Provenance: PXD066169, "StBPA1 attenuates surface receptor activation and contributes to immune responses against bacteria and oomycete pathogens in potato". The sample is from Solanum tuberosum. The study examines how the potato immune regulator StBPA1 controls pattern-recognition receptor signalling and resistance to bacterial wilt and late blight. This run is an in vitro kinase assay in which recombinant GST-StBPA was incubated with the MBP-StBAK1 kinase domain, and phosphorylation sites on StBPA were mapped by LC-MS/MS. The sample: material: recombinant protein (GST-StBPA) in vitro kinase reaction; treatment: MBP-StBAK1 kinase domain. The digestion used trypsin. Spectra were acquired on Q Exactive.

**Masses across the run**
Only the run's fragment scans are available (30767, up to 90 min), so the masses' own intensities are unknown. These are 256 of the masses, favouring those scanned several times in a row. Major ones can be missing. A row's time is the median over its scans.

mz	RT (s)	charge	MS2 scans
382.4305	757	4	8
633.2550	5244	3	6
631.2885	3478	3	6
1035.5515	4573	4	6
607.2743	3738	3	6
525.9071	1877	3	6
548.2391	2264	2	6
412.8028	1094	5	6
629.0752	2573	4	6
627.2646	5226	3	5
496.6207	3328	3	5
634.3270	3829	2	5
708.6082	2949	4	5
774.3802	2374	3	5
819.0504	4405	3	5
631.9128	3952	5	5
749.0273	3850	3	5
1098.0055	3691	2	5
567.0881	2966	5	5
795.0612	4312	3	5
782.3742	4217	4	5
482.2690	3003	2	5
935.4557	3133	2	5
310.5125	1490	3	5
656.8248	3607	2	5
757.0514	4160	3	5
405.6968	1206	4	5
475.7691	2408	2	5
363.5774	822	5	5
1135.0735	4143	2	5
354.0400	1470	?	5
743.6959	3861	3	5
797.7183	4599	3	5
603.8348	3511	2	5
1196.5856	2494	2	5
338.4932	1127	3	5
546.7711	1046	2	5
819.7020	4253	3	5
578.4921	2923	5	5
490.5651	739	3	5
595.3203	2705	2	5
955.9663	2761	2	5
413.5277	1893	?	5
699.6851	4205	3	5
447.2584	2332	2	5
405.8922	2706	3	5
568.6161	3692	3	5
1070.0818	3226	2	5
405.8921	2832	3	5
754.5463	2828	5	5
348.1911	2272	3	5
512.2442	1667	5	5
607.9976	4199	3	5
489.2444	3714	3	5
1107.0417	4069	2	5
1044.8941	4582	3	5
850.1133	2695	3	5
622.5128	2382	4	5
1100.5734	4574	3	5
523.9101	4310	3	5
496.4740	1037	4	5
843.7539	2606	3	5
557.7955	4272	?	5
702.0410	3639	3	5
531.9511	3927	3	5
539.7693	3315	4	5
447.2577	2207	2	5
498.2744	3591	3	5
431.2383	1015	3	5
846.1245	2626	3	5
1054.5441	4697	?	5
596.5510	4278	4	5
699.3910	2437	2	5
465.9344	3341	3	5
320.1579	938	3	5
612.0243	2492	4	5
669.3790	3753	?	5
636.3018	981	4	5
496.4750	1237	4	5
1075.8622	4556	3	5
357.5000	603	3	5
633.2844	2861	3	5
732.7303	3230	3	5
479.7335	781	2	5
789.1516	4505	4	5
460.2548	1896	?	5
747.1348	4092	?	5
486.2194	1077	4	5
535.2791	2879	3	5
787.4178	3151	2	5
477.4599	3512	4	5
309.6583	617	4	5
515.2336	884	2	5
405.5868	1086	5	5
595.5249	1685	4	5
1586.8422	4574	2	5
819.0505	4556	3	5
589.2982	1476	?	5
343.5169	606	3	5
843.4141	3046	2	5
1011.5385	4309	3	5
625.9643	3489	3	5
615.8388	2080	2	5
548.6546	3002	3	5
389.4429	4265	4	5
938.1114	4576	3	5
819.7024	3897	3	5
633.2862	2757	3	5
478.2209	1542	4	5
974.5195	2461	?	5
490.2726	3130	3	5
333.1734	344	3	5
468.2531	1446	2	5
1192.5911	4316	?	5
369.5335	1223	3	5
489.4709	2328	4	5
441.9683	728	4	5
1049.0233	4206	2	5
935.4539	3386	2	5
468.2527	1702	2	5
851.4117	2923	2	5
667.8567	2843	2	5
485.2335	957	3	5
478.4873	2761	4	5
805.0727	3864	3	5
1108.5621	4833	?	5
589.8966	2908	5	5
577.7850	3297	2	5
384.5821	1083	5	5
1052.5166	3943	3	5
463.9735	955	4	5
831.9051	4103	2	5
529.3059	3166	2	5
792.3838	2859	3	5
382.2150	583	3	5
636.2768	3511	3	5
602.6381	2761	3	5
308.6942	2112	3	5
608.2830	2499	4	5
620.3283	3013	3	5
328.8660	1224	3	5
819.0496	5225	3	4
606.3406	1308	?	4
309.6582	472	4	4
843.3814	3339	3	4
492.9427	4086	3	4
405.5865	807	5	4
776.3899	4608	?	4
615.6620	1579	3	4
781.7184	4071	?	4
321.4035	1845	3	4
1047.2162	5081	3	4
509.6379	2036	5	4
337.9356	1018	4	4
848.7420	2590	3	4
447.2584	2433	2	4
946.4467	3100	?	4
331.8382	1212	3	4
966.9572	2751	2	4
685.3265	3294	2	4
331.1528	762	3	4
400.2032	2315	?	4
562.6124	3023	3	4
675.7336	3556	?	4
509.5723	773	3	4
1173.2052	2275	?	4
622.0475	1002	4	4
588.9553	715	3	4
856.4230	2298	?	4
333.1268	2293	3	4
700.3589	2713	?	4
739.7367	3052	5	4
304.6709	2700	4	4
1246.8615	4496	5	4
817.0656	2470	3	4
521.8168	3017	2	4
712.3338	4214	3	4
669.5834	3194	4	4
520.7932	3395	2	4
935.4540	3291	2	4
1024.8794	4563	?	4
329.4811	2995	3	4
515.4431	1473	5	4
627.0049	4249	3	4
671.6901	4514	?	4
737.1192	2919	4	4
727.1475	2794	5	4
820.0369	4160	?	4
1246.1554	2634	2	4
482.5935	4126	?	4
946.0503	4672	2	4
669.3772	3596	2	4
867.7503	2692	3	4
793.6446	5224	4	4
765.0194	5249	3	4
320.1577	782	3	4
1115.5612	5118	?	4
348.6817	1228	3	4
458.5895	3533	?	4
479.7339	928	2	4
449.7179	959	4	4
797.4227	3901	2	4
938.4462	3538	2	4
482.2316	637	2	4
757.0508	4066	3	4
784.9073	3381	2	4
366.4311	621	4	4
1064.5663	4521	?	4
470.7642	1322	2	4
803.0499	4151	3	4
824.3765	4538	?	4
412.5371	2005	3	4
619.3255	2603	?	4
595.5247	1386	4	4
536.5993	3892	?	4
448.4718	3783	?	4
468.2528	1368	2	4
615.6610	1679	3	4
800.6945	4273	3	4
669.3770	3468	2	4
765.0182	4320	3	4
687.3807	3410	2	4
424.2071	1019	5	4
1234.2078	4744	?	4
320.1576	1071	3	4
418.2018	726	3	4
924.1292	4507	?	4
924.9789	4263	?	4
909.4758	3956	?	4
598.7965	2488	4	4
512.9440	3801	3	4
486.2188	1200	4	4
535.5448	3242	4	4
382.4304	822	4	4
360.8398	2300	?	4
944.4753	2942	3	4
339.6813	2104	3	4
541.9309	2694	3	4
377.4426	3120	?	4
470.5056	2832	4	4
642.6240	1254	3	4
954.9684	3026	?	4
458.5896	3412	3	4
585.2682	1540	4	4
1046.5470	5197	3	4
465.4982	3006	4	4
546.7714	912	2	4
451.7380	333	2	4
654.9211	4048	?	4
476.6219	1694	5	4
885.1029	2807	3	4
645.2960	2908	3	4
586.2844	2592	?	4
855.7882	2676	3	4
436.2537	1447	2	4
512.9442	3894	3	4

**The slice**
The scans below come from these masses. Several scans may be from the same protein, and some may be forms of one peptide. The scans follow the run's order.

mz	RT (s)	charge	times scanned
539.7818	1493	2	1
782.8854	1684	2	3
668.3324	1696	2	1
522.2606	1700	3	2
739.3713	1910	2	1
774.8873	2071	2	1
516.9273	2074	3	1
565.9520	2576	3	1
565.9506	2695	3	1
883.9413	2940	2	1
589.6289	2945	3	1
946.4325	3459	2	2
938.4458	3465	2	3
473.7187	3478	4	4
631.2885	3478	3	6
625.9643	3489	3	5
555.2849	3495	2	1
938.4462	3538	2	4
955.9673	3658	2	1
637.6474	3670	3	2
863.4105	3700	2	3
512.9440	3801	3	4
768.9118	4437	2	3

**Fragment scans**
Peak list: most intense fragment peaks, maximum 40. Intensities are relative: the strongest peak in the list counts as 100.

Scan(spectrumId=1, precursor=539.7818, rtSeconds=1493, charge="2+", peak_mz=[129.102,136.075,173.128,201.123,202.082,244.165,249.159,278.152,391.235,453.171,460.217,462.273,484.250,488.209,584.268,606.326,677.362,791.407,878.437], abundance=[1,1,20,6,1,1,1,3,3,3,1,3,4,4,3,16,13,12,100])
Peaks accounted for: 129.102 is y_1-H2O; 173.128 is a_2; 201.123 is b_2; 202.082 is int SN; 278.152 is y_2; 391.235 is y_3; 462.273 is y_4; 606.326 is y_6; 677.362 is y_7; 791.407 is y_8; 878.437 is y_9
First choice: TVSNAGSAIMK
Confidence: 0.99
Source protein: Nucleic acid binding protein (LOC102601596, M1CKN2)

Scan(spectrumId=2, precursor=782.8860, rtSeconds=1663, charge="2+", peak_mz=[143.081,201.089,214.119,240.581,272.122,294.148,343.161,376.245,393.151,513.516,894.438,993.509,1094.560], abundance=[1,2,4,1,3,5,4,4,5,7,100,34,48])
Peaks accounted for: 143.081 is b_2; 201.089 is int AE; 214.119 is b_3; 272.122 is int AAE; 294.148 is y_2; 343.161 is b_4; 894.438 is y_9; 993.509 is y_10; 1094.560 is y_11
First choice: AAAEQTVSNAGSAIM[+15.9949]K
Confidence: 0.90
Source protein: Nucleic acid binding protein (LOC102601596, M1CKN2)

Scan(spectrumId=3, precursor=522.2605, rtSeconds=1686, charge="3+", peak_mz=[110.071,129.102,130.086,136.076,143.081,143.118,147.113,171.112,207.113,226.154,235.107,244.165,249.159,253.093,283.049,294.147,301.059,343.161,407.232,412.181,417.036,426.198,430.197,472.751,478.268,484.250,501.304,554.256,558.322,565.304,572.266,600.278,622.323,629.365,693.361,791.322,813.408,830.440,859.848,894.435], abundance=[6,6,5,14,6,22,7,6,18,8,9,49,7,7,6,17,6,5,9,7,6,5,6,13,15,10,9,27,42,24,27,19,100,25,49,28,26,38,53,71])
Same neutral mass as scan 2, in a different charge state and at about the same time. Shared peaks include that scan's b_2, b_4, y_2 and y_9.
Peaks accounted for: 129.102 is y_1-H2O; 130.086 is y_1-NH3; 143.081 is b_2; 147.113 is y_1; 294.147 is y_2; 343.161 is b_4; 407.232 is y_3; 478.268 is y_4; 501.304 is y_5-CH4SO; 554.256 is b_6-H2O; 558.322 is y_6-CH4SO; 565.304 is y_5; 572.266 is b_6; 622.323 is y_6; 629.365 is y_7-CH4SO; 693.361 is y_7; 830.440 is y_9-CH4SO; 894.435 is y_9
First choice: AAAEQTVSNAGSAIM[+15.9949]K
Confidence: 0.99
Source protein: Nucleic acid binding protein (LOC102601596, M1CKN2)

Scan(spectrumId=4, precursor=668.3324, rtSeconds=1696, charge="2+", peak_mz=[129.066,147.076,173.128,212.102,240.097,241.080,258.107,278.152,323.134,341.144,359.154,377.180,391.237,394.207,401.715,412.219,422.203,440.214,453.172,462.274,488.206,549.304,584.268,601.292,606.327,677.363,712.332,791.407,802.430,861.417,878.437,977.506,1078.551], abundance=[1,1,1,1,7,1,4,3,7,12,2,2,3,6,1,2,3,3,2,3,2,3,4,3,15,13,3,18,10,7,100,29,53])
Relative to scan 1, the neutral mass is about 257.10 Da heavier. The peaks in common include scan 1's y_2, y_3, y_4, y_6, y_7, y_8 and y_9.
Peaks accounted for: 129.066 is int AG; 240.097 is b_2-H2O; 241.080 is b_2-NH3; 258.107 is b_2; 278.152 is y_2; 341.144 is b_3-H2O; 359.154 is b_3; 391.237 is y_3; 440.214 is b_4-H2O; 462.274 is y_4; 549.304 is y_5; 606.327 is y_6; 677.363 is y_7; 791.407 is y_8; 861.417 is y_9-NH3; 878.437 is y_9; 977.506 is y_10; 1078.551 is y_11
First choice: EQTVSNAGSAIMK
Confidence: 0.99
Source protein: Nucleic acid binding protein (LOC102601596, M1CKN2)

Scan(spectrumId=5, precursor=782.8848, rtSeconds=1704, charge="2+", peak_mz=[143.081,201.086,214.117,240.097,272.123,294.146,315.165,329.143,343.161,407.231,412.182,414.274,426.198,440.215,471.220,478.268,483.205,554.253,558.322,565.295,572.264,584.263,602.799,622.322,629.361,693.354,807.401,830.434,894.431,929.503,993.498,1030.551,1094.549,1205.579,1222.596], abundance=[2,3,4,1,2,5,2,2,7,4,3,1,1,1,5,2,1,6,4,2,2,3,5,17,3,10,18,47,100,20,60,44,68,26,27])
Same precursor as scan 2. The peaks in common include scan 2's b_2, b_3, b_4, y_2, y_9, y_10 and y_11.
Peaks accounted for: 143.081 is b_2; 201.086 is int AE; 214.117 is b_3; 272.123 is int AAE; 294.146 is y_2; 315.165 is a_4; 329.143 is int AEQ; 343.161 is b_4; 407.231 is y_3; 471.220 is b_5; 478.268 is y_4; 554.253 is b_6-H2O; 558.322 is y_6-CH4SO; 565.295 is y_5; 572.264 is b_6; 602.799 is y_12-H2O^2+; 622.322 is y_6; 629.361 is y_7-CH4SO; 693.354 is y_7; 807.401 is y_8; 830.434 is y_9-CH4SO; 894.431 is y_9; 929.503 is y_10-CH4SO; 993.498 is y_10; 1030.551 is y_11-CH4SO; 1094.549 is y_11; 1205.579 is y_12-NH3; 1222.596 is y_12
First choice: AAAEQTVSNAGSAIM[+15.9949]K
Confidence: 0.99
Source protein: Nucleic acid binding protein (LOC102601596, M1CKN2)

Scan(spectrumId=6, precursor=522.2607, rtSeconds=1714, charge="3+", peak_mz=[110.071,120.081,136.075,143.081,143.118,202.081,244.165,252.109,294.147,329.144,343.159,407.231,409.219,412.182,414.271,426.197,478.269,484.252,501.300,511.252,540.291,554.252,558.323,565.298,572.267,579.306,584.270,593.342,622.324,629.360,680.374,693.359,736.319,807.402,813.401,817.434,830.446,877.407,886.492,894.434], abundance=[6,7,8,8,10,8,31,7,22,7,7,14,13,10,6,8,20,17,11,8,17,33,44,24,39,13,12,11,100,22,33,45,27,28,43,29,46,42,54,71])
The same precursor as scan 3 and at about the same time. Recurring here: scan 3's b_6, y_2, y_3, y_4, y_5, y_6, y_7 and y_9.
Peaks accounted for: 143.081 is b_2; 202.081 is int SN; 294.147 is y_2; 329.144 is int AEQ; 343.159 is b_4; 407.231 is y_3; 414.271 is y_4-CH4SO; 478.269 is y_4; 501.300 is y_5-CH4SO; 554.252 is b_6-H2O; 558.323 is y_6-CH4SO; 565.298 is y_5; 572.267 is b_6; 622.324 is y_6; 629.360 is y_7-CH4SO; 693.359 is y_7; 807.402 is y_8; 877.407 is y_9-NH3; 894.434 is y_9
First choice: AAAEQTVSNAGSAIM[+15.9949]K
Confidence: 0.99
Source protein: Nucleic acid binding protein (LOC102601596, M1CKN2)

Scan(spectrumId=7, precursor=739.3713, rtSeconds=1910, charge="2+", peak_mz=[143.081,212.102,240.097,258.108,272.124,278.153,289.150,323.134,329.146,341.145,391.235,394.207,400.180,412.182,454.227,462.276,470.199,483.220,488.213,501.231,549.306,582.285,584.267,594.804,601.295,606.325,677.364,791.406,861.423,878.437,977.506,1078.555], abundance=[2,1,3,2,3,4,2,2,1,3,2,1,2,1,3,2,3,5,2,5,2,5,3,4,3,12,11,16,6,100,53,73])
Relative to scan 4, this peptide measures about 142.08 Da heavier. Shared peaks include that scan's y_4, y_5, y_6, y_7, y_8, y_9, y_10 and y_11. Shifted by that mass: that scan's b_2 to 400.180 (b_4 here), b_3 to 501.231 (b_5 here).
Peaks accounted for: 143.081 is b_2; 240.097 is int EQ-H2O; 258.108 is int EQ; 272.124 is b_3; 278.153 is y_2; 329.146 is int AEQ; 391.235 is y_3; 400.180 is b_4; 462.276 is y_4; 483.220 is b_5-H2O; 501.231 is b_5; 549.306 is y_5; 582.285 is b_6-H2O; 594.804 is y_12-H2O^2+; 606.325 is y_6; 677.364 is y_7; 791.406 is y_8; 878.437 is y_9; 977.506 is y_10; 1078.555 is y_11
First choice: AAEQTVSNAGSAIMK
Confidence: 0.99
Source protein: Nucleic acid binding protein (LOC102601596, M1CKN2)

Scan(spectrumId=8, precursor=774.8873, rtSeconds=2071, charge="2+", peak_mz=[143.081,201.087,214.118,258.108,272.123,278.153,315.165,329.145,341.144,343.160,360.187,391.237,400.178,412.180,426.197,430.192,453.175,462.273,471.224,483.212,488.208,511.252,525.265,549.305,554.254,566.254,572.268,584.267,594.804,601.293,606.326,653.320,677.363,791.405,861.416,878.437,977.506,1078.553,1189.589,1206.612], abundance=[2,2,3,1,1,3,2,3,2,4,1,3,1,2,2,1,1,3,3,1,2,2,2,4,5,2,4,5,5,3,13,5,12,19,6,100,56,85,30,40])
Relative to scan 5, this peptide measures about 16.00 Da lighter. The peaks in common include that scan's b_2, b_3, b_4, b_5 and b_6. Moved by the same mass: that scan's y_2 to 278.153, y_3 to 391.237, y_4 to 462.273, y_5 to 549.305, y_6 to 606.326.
Peaks accounted for: 143.081 is b_2; 201.087 is int AE; 214.118 is b_3; 258.108 is int EQ; 272.123 is int AAE; 278.153 is y_2; 315.165 is a_4; 329.145 is int AEQ; 343.160 is b_4; 391.237 is y_3; 400.178 is int AAEQ; 430.192 is int AEQT; 462.273 is y_4; 471.224 is b_5; 549.305 is y_5; 554.254 is b_6-H2O; 572.268 is b_6; 594.804 is y_12-H2O^2+; 606.326 is y_6; 653.320 is b_7-H2O; 677.363 is y_7; 791.405 is y_8; 861.416 is y_9-NH3; 878.437 is y_9; 977.506 is y_10; 1078.553 is y_11; 1189.589 is y_12-NH3; 1206.612 is y_12
First choice: AAAEQTVSNAGSAIMK
Confidence: 0.99
Source protein: Nucleic acid binding protein (LOC102601596, M1CKN2)

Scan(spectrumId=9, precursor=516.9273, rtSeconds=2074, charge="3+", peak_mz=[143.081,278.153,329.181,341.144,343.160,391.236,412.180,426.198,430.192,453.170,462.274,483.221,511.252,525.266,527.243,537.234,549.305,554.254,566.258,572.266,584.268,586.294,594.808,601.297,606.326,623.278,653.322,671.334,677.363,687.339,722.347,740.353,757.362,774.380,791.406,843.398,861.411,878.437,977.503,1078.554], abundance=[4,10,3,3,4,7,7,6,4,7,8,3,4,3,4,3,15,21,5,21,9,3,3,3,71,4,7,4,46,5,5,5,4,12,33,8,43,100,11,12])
The same neutral mass as scan 8, at another charge and at about the same time. Shared peaks include that scan's y_4, y_5, y_6, y_7, y_8, y_9, y_10 and y_11.
Peaks accounted for: 143.081 is b_2; 278.153 is y_2; 329.181 is int QTV; 343.160 is b_4; 391.236 is y_3; 430.192 is int AEQT; 462.274 is y_4; 511.252 is prec-NH3^3+; 549.305 is y_5; 554.254 is b_6-H2O; 572.266 is b_6; 594.808 is y_12-H2O^2+; 606.326 is y_6; 653.322 is b_7-H2O; 671.334 is b_7; 677.363 is y_7; 740.353 is b_8-H2O; 774.380 is y_8-NH3; 791.406 is y_8; 861.411 is y_9-NH3; 878.437 is y_9; 977.503 is y_10; 1078.554 is y_11
First choice: AAAEQTVSNAGSAIMK
Confidence: 0.99
Source protein: Nucleic acid binding protein (LOC102601596, M1CKN2)

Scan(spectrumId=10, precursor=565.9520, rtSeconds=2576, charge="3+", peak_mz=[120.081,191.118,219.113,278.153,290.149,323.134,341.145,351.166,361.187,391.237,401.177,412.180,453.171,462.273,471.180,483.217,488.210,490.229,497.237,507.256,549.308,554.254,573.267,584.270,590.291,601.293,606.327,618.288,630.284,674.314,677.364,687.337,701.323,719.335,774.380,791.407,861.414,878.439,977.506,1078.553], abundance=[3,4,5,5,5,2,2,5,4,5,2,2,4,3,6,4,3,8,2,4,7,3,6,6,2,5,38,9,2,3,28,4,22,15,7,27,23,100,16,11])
Against scan 9, the neutral mass is about 147.07 Da heavier. Recurring here: scan 9's y_4, y_5, y_6, y_7, y_8, y_9, y_10 and y_11. Shifted by that mass: that scan's b_2 to 290.149 (b_3 here), b_4 to 490.229 (b_5 here), b_6 to 719.335 (b_7 here).
Peaks accounted for: 120.081 is F immonium; 191.118 is a_2; 219.113 is b_2; 278.153 is y_2; 290.149 is b_3; 361.187 is b_4; 391.237 is y_3; 462.273 is y_4; 490.229 is b_5; 549.308 is y_5; 590.291 is a_6; 606.327 is y_6; 618.288 is b_6; 677.364 is y_7; 701.323 is b_7-H2O; 719.335 is b_7; 774.380 is y_8-NH3; 791.407 is y_8; 861.414 is y_9-NH3; 878.439 is y_9; 977.506 is y_10; 1078.553 is y_11
First choice: FAAAEQTVSNAGSAIMK
Confidence: 0.99
Source protein: Nucleic acid binding protein (LOC102601596, M1CKN2)

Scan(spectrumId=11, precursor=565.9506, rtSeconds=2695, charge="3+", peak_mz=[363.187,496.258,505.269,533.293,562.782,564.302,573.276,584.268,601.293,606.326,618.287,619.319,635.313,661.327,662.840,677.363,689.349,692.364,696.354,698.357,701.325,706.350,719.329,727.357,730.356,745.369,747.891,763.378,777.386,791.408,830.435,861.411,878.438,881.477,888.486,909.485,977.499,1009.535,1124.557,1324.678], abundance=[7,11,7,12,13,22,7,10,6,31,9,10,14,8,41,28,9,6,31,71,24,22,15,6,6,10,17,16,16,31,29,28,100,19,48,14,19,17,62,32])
Same precursor as scan 10, but 2 min later. Recurring here: that scan's b_6, b_7, y_6, y_7, y_8, y_9 and y_10.
Peaks accounted for: 606.326 is y_6; 618.287 is b_6; 677.363 is y_7; 701.325 is b_7-H2O; 719.329 is b_7; 730.356 is y_15-H2O^2+; 791.408 is y_8; 861.411 is y_9-NH3; 878.438 is y_9; 977.499 is y_10
First choice: FAAAEQTVSNAGSAIMK
Confidence: 0.90
Source protein: Nucleic acid binding protein (LOC102601596, M1CKN2)

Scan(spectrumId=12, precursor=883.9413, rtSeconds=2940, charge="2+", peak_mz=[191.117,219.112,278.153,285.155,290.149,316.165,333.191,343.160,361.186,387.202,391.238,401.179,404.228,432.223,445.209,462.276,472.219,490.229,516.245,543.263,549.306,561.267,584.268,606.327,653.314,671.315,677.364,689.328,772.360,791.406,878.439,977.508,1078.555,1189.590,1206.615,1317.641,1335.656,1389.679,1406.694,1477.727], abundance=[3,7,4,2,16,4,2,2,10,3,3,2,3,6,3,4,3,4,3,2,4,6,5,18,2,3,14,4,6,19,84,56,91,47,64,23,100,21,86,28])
Compared with scan 10, this peptide measures about 71.03 Da heavier. The peaks in common include that scan's y_4, y_5, y_6, y_7, y_8, y_9, y_10 and y_11. Moved by the same mass: scan 10's b_2 to 290.149 (b_3 here), b_3 to 361.186 (b_4 here), b_4 to 432.223 (b_5 here), b_5 to 561.267 (b_6 here), b_6 to 689.328 (b_7 here).
Peaks accounted for: 191.117 is a_2; 219.112 is b_2; 278.153 is y_2; 290.149 is b_3; 333.191 is a_4; 343.160 is int AAAE; 361.186 is b_4; 391.238 is y_3; 404.228 is a_5; 432.223 is b_5; 462.276 is y_4; 549.306 is y_5; 561.267 is b_6; 606.327 is y_6; 671.315 is b_7-H2O; 677.364 is y_7; 689.328 is b_7; 772.360 is b_8-H2O; 791.406 is y_8; 878.439 is y_9; 977.508 is y_10; 1078.555 is y_11; 1189.590 is y_12-NH3; 1206.615 is y_12; 1317.641 is y_13-H2O; 1335.656 is y_13; 1406.694 is y_14; 1477.727 is y_15
First choice: AFAAAEQTVSNAGSAIMK
Confidence: 0.99
Source protein: Nucleic acid binding protein (LOC102601596, M1CKN2)

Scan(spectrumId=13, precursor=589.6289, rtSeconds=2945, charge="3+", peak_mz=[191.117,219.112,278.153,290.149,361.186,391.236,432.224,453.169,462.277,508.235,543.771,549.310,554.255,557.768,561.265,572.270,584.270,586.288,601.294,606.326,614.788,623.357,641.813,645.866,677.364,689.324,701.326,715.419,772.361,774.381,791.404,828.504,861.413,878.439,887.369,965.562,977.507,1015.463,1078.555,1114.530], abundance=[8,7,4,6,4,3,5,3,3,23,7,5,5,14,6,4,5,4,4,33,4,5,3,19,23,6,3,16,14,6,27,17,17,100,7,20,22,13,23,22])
Same neutral mass as scan 12, in a different charge state and at about the same time. Shared peaks include scan 12's y_4, y_5, y_6, y_7, y_8, y_9, y_10 and y_11.
Peaks accounted for: 191.117 is a_2; 219.112 is b_2; 278.153 is y_2; 290.149 is b_3; 361.186 is b_4; 391.236 is y_3; 432.224 is b_5; 462.277 is y_4; 549.310 is y_5; 561.265 is b_6; 606.326 is y_6; 677.364 is y_7; 689.324 is b_7; 772.361 is b_8-H2O; 774.381 is y_8-NH3; 791.404 is y_8; 861.413 is y_9-NH3; 878.439 is y_9; 977.507 is y_10; 1078.555 is y_11
First choice: AFAAAEQTVSNAGSAIMK
Confidence: 0.99
Source protein: Nucleic acid binding protein (LOC102601596, M1CKN2)

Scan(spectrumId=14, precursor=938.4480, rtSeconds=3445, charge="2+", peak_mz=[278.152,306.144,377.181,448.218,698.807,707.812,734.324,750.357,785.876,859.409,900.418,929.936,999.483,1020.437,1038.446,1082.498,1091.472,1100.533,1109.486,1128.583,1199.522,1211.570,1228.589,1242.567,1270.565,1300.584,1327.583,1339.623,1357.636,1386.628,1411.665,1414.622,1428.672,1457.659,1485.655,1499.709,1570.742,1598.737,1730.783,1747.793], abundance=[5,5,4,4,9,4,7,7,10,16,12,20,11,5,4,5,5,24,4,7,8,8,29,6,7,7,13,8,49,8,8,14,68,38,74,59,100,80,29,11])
Peaks accounted for: no assignments
First choice: none found

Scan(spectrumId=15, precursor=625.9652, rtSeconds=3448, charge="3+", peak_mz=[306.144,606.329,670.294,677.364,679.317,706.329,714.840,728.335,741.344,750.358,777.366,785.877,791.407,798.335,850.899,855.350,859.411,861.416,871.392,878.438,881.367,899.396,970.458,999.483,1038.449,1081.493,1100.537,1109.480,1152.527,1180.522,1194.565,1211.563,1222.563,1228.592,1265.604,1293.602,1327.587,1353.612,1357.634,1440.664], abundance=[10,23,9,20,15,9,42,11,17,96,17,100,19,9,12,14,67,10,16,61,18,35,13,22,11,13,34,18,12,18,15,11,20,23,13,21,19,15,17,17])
Peaks accounted for: no assignments
First choice: unknown

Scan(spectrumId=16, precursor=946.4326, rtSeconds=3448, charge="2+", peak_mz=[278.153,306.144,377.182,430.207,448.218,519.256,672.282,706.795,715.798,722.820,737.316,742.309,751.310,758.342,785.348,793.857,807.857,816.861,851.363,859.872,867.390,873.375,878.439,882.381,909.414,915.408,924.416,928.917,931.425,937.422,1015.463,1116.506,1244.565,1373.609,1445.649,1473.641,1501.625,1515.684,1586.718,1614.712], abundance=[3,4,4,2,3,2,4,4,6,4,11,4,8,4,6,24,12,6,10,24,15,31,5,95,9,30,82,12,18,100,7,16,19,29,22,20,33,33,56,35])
Peaks accounted for: no assignments
First choice: no confident match

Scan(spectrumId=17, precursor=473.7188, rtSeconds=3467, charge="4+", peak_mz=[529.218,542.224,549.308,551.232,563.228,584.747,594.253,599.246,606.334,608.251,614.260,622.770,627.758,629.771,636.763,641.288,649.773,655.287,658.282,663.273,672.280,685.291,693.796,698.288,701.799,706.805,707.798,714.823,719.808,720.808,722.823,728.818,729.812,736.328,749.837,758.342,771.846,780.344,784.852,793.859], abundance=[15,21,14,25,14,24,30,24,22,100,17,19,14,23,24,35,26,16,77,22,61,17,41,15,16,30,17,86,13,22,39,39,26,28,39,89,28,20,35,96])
Peaks accounted for: no assignments
First choice: no peptide assigned

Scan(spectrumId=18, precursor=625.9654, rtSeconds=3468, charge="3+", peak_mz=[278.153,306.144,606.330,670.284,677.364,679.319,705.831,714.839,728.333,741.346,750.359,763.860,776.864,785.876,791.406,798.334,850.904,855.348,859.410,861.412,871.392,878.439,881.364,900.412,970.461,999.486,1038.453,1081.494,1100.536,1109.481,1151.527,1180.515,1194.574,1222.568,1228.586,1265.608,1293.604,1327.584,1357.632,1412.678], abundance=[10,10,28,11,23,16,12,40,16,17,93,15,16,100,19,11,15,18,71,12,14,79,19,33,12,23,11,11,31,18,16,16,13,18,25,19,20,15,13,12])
Compared with scan 12, this peptide measures about 109.01 Da heavier. The peaks in common include that scan's y_2, y_6, y_7, y_8 and y_9. Moved by the same mass: scan 12's b_6 to 670.284 (b_7 here), b_7 to 798.334 (b_8 here).
Peaks accounted for: 278.153 is y_2; 306.144 is b_3; 606.330 is y_6; 670.284 is b_7; 677.364 is y_7; 679.319 is y_13^2+; 705.831 is y_14-H2O^2+; 714.839 is y_14^2+; 741.346 is y_15-H2O^2+; 750.359 is y_15^2+; 776.864 is y_16-H2O^2+; 785.876 is y_16^2+; 791.406 is y_8; 798.334 is b_8; 850.904 is y_17-NH3^2+; 859.410 is y_17^2+; 861.412 is y_9-NH3; 878.439 is y_9; 1327.584 is b_14; 1357.632 is y_13
First choice: SAFAAAEQTVSNAGSAIMK + a sodium ion in place of a proton (+21.982 Da) (site open)
Confidence: 0.90
Source protein: Nucleic acid binding protein (LOC102601596, M1CKN2)

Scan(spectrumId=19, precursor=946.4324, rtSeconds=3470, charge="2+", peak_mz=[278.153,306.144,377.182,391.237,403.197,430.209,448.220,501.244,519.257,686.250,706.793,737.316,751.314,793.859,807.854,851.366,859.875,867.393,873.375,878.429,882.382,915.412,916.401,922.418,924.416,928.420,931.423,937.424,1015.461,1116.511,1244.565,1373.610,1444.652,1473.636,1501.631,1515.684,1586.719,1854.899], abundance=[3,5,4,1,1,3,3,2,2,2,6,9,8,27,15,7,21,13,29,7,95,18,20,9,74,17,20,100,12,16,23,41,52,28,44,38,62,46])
Peaks accounted for: no assignments
First choice: none found

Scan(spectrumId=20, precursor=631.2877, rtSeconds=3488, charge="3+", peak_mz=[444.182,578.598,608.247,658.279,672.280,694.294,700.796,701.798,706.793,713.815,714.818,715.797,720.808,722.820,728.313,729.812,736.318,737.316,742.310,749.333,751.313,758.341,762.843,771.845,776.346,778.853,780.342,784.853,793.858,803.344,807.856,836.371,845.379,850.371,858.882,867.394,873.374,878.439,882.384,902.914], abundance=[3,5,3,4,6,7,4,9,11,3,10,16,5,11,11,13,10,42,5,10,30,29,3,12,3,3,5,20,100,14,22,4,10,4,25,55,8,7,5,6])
Peaks accounted for: no assignments
First choice: not identified

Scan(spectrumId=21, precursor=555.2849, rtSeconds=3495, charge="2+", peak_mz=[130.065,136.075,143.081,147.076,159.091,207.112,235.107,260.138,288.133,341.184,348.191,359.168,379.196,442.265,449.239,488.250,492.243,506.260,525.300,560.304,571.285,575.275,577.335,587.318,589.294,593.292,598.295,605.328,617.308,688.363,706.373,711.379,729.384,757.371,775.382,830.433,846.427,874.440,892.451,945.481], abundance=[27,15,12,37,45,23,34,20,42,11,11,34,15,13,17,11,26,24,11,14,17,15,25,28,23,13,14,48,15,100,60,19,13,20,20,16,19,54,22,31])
Peaks accounted for: 136.075 is Y immonium; 143.081 is int AA; 147.076 is y_2; 159.091 is W immonium; 207.112 is a_2; 235.107 is b_2; 260.138 is int TW-CO; 288.133 is int TW; 348.191 is b_3; 359.168 is int TWA; 449.239 is b_4; 488.250 is b_5-H2O; 506.260 is b_5; 577.335 is a_6; 587.318 is b_6-H2O; 605.328 is b_6; 688.363 is b_7-H2O; 706.373 is b_7; 874.440 is b_8-H2O; 892.451 is b_8; 945.481 is b_9-H2O
First choice: YALTGVTWAAG
Confidence: 0.99
Source protein: Nucleic acid binding protein (LOC102601596, M1CKN2)

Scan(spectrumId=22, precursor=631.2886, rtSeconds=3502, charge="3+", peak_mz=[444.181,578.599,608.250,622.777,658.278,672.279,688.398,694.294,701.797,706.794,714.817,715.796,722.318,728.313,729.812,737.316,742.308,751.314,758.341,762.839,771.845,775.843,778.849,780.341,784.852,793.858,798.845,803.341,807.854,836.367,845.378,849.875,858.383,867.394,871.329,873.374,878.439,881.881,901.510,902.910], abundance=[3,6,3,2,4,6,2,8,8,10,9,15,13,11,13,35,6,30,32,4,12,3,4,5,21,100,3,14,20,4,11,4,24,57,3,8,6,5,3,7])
Peaks accounted for: no assignments
First choice: not identified

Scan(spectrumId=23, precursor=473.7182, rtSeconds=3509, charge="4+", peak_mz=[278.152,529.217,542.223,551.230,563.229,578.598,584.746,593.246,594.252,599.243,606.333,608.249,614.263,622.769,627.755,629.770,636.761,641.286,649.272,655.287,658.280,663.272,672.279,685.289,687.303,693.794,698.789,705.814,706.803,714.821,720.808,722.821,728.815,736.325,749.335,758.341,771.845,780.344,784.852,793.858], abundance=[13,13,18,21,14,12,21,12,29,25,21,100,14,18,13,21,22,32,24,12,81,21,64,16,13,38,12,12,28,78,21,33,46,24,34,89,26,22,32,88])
Peaks accounted for: 278.152 is y_2; 687.303 is y_13^2+; 722.821 is y_14^2+; 749.335 is y_15-H2O^2+; 758.341 is y_15^2+; 784.852 is y_16-H2O^2+; 793.858 is y_16^2+
First choice: SAFAAAEQTVSNAGSAIMK + a calcium ion in place of two protons (+37.947 Da) (site open)
Confidence: 0.40
Source protein: Nucleic acid binding protein (LOC102601596, M1CKN2), if the peptide is right

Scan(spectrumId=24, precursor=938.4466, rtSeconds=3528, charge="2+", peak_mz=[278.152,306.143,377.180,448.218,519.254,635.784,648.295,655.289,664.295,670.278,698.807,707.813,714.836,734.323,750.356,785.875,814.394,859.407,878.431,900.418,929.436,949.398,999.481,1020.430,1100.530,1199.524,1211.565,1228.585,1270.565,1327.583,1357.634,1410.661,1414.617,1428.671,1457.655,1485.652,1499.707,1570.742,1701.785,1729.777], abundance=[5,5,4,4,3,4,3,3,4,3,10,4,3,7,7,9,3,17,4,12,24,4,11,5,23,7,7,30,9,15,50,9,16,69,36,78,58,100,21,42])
Peaks accounted for: no assignments
First choice: no reliable match

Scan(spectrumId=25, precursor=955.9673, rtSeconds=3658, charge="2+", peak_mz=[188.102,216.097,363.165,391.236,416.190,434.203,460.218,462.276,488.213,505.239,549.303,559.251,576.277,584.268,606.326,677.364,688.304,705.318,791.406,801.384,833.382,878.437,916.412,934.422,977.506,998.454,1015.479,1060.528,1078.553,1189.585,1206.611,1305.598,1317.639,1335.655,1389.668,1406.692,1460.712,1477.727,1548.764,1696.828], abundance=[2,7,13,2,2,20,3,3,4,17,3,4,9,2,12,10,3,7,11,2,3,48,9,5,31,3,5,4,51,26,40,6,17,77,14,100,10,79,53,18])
Peaks accounted for: no assignments
First choice: no confident match

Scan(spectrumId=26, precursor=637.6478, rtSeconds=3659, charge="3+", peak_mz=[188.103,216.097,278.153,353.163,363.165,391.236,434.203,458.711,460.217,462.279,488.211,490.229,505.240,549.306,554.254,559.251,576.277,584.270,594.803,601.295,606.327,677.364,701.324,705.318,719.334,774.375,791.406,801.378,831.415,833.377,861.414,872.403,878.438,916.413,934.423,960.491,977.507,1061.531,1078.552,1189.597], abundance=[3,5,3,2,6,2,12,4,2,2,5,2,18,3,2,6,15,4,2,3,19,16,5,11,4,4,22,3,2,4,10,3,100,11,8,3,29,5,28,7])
Against scan 18, the neutral mass is about 35.05 Da heavier. The peaks in common include that scan's y_2, y_6, y_7, y_8 and y_9. Shifted by that mass: scan 18's b_7 to 705.318, b_8 to 833.377.
Peaks accounted for: 188.103 is a_2; 216.097 is b_2; 278.153 is y_2; 363.165 is b_3; 391.236 is y_3; 434.203 is b_4; 505.240 is b_5; 549.306 is y_5; 576.277 is b_6; 594.803 is y_12-H2O^2+; 606.327 is y_6; 677.364 is y_7; 705.318 is b_7; 774.375 is y_8-NH3; 791.406 is y_8; 833.377 is b_8; 861.414 is y_9-NH3; 878.438 is y_9; 916.413 is b_9-H2O; 934.423 is b_9; 977.507 is y_10; 1061.531 is y_11-NH3; 1078.552 is y_11
First choice: [+57.0215]-SAFAAAEQTVSNAGSAIMK
Confidence: 0.65
Source protein: Nucleic acid binding protein (LOC102601596, M1CKN2), if the peptide is right

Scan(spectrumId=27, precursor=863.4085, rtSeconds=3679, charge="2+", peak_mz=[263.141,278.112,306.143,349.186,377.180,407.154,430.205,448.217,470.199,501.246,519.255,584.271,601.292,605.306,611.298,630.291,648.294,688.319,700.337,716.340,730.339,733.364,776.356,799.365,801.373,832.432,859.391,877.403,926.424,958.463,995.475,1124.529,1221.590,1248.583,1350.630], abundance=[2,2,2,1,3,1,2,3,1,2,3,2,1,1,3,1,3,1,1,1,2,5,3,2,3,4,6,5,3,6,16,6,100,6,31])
Peaks accounted for: 263.141 is y_2; 306.143 is b_3; 349.186 is a_4; 377.180 is b_4; 430.205 is b_5-H2O; 448.217 is b_5; 501.246 is b_6-H2O; 519.255 is b_6; 630.291 is b_7-H2O; 648.294 is b_7; 776.356 is b_8; 859.391 is b_9-H2O; 877.403 is b_9; 958.463 is b_10-H2O; 1248.583 is b_13
First choice: SAFAAAEQTVSNAGSAIM
Confidence: 0.99
Source protein: Nucleic acid binding protein (LOC102601596, M1CKN2)

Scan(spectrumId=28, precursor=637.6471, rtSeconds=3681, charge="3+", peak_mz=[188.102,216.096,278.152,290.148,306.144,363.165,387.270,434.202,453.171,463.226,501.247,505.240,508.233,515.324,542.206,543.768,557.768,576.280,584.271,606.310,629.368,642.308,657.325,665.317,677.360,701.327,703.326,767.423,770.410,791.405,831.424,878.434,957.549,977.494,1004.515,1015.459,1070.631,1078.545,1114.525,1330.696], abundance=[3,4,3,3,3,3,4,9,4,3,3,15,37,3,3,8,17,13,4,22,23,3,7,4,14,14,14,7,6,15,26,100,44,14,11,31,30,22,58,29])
Against scan 18, this peptide measures about 35.05 Da heavier. Recurring here: scan 18's y_2, y_7, y_8 and y_9.
Peaks accounted for: 188.102 is a_2; 216.096 is b_2; 278.152 is y_2; 290.148 is int AFA; 363.165 is b_3; 434.202 is b_4; 505.240 is b_5; 576.280 is b_6; 677.360 is y_7; 791.405 is y_8; 878.434 is y_9; 977.494 is y_10; 1078.545 is y_11
First choice: [+57.0215]-SAFAAAEQTVSNAGSAIMK
Confidence: 0.70
Source protein: Nucleic acid binding protein (LOC102601596, M1CKN2), if the peptide is right

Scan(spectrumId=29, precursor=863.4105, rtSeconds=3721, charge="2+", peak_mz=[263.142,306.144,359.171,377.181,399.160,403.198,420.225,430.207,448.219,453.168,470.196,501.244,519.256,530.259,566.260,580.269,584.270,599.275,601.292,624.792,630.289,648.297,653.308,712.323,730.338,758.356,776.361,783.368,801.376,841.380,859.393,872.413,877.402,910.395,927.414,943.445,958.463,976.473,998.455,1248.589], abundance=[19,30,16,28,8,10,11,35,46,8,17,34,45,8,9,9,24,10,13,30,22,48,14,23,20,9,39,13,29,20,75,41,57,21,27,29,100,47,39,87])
The same precursor as scan 27. The peaks in common include that scan's b_4, b_5, b_6, b_7, b_8, b_9, b_13 and y_2.
Peaks accounted for: 263.142 is y_2; 306.144 is b_3; 359.171 is b_4-H2O; 377.181 is b_4; 403.198 is y_4-H2O; 420.225 is a_5; 430.207 is b_5-H2O; 448.219 is b_5; 501.244 is b_6-H2O; 519.256 is b_6; 630.289 is b_7-H2O; 648.297 is b_7; 776.361 is b_8; 859.393 is b_9-H2O; 877.402 is b_9; 958.463 is b_10-H2O; 976.473 is b_10; 1248.589 is b_13
First choice: SAFAAAEQTVSNAGSAIM
Confidence: 0.99
Source protein: Nucleic acid binding protein (LOC102601596, M1CKN2)

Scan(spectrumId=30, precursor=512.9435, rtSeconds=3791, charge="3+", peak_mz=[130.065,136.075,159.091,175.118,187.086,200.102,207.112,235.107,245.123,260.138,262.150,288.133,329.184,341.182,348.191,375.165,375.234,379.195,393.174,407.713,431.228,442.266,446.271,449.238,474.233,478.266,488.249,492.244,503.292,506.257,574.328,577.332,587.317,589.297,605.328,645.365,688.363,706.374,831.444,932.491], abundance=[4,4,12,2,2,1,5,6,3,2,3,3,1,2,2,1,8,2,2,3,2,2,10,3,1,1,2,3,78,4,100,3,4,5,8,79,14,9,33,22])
Compared with scan 21, this peptide measures about 427.25 Da heavier. Shared peaks include scan 21's b_2, b_3, b_4, b_5, b_6 and b_7. Shifted by that mass: that scan's y_2 to 574.328 (y_6 here).
Peaks accounted for: 136.075 is Y immonium; 159.091 is W immonium; 175.118 is y_1; 200.102 is int AAG; 207.112 is a_2; 235.107 is b_2; 245.123 is y_2-NH3; 260.138 is int TW-CO; 262.150 is y_2; 288.133 is int TW; 329.184 is int GALS; 348.191 is b_3; 375.234 is y_3; 407.713 is y_8-NH3^2+; 431.228 is b_4-H2O; 446.271 is y_4; 449.238 is b_4; 478.266 is a_5; 488.249 is b_5-H2O; 503.292 is y_5; 506.257 is b_5; 574.328 is y_6; 577.332 is a_6; 587.317 is b_6-H2O; 605.328 is b_6; 645.365 is y_7; 688.363 is b_7-H2O; 706.374 is b_7; 831.444 is y_8; 932.491 is y_9
First choice: YALTGVTWAAGALSR
Confidence: 0.99
Source protein: Nucleic acid binding protein (LOC102601596, M1CKN2)

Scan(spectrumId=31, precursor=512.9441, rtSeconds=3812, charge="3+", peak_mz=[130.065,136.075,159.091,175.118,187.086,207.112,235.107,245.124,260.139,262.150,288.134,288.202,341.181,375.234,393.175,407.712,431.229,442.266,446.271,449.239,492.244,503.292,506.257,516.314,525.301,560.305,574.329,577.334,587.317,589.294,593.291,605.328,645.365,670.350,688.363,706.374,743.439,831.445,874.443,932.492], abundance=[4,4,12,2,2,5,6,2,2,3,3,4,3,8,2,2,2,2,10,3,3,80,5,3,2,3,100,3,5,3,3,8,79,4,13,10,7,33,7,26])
Same precursor as scan 30 and at about the same time. Shared peaks include that scan's y_2, y_3, y_4, y_5, y_6, y_7, y_8 and y_9.
Peaks accounted for: 136.075 is Y immonium; 159.091 is W immonium; 175.118 is y_1; 207.112 is a_2; 235.107 is b_2; 245.124 is y_2-NH3; 260.139 is int TW-CO; 262.150 is y_2; 288.134 is int TW; 375.234 is y_3; 407.712 is y_8-NH3^2+; 431.229 is b_4-H2O; 446.271 is y_4; 449.239 is b_4; 503.292 is y_5; 506.257 is b_5; 574.329 is y_6; 577.334 is a_6; 587.317 is b_6-H2O; 605.328 is b_6; 645.365 is y_7; 688.363 is b_7-H2O; 706.374 is b_7; 831.445 is y_8; 874.443 is b_8-H2O; 932.492 is y_9
First choice: YALTGVTWAAGALSR
Confidence: 0.99
Source protein: Nucleic acid binding protein (LOC102601596, M1CKN2)

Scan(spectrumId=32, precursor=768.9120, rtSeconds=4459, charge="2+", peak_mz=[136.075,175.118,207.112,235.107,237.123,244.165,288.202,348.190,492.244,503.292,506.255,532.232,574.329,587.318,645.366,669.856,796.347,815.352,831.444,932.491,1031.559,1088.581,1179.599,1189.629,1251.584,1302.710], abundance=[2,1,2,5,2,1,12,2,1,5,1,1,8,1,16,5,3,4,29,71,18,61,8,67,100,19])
Same neutral mass as scan 30, in a different charge state, but 11 min later. Shared peaks include that scan's b_3, b_5, y_1, y_5, y_6, y_7, y_8 and y_9.
Peaks accounted for: 136.075 is Y immonium; 175.118 is y_1; 207.112 is a_2; 235.107 is b_2; 348.190 is b_3; 503.292 is y_5; 506.255 is b_5; 574.329 is y_6; 587.318 is b_6-H2O; 645.366 is y_7; 831.444 is y_8; 932.491 is y_9; 1031.559 is y_10; 1088.581 is y_11; 1189.629 is y_12; 1302.710 is y_13
First choice: YALTGVTWAAGALSR
Confidence: 0.99
Source protein: Nucleic acid binding protein (LOC102601596, M1CKN2)

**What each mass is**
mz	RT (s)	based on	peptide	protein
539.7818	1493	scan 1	TVSNAGSAIMK	Nucleic acid binding protein (M1CKN2)
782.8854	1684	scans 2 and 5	AAAEQTVSNAGSAIM[+15.9949]K	Nucleic acid binding protein (M1CKN2)
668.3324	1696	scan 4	EQTVSNAGSAIMK	Nucleic acid binding protein (M1CKN2)
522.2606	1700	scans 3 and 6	AAAEQTVSNAGSAIM[+15.9949]K	Nucleic acid binding protein (M1CKN2)
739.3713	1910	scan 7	AAEQTVSNAGSAIMK	Nucleic acid binding protein (M1CKN2)
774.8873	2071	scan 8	AAAEQTVSNAGSAIMK	Nucleic acid binding protein (M1CKN2)
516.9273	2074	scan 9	AAAEQTVSNAGSAIMK	Nucleic acid binding protein (M1CKN2)
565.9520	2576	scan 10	FAAAEQTVSNAGSAIMK	Nucleic acid binding protein (M1CKN2)
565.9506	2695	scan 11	FAAAEQTVSNAGSAIMK	Nucleic acid binding protein (M1CKN2)
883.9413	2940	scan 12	AFAAAEQTVSNAGSAIMK	Nucleic acid binding protein (M1CKN2)
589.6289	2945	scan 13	AFAAAEQTVSNAGSAIMK	Nucleic acid binding protein (M1CKN2)
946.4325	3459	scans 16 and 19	no label	-
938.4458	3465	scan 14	no label	-
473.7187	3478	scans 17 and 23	SAFAAAEQTVSNAGSAIMK plus a calcium ion in place of two protons (+37.947 Da), site not determined (only a guess)	Nucleic acid binding protein (M1CKN2), if the peptide is right
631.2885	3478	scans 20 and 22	no label	-
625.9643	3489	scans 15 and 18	SAFAAAEQTVSNAGSAIMK + a sodium ion in place of a proton (+21.982 Da) (site open)	Nucleic acid binding protein (M1CKN2)
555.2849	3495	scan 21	YALTGVTWAAG	Nucleic acid binding protein (M1CKN2)
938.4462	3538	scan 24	no label	-
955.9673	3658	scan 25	no label	-
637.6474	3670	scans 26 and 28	[+57.0215]-SAFAAAEQTVSNAGSAIMK (uncertain)	Nucleic acid binding protein (M1CKN2), if the peptide is right
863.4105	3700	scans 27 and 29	SAFAAAEQTVSNAGSAIM	Nucleic acid binding protein (M1CKN2)
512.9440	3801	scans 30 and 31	YALTGVTWAAGALSR	Nucleic acid binding protein (M1CKN2)
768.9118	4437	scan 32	YALTGVTWAAGALSR	Nucleic acid binding protein (M1CKN2)

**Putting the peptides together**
- Scans 1, 2, 3, 4, 5, 6, 7, 8, 9, 10, 11, 12, 13, 18, 21, 27, 29, 30, 31 and 32: 10 peptides of Nucleic acid binding protein (LOC102601596, M1CKN2). These scans cover residues 185-203 and 206-220 of its 340 residues. Scans 23, 26 and 28 may belong here too.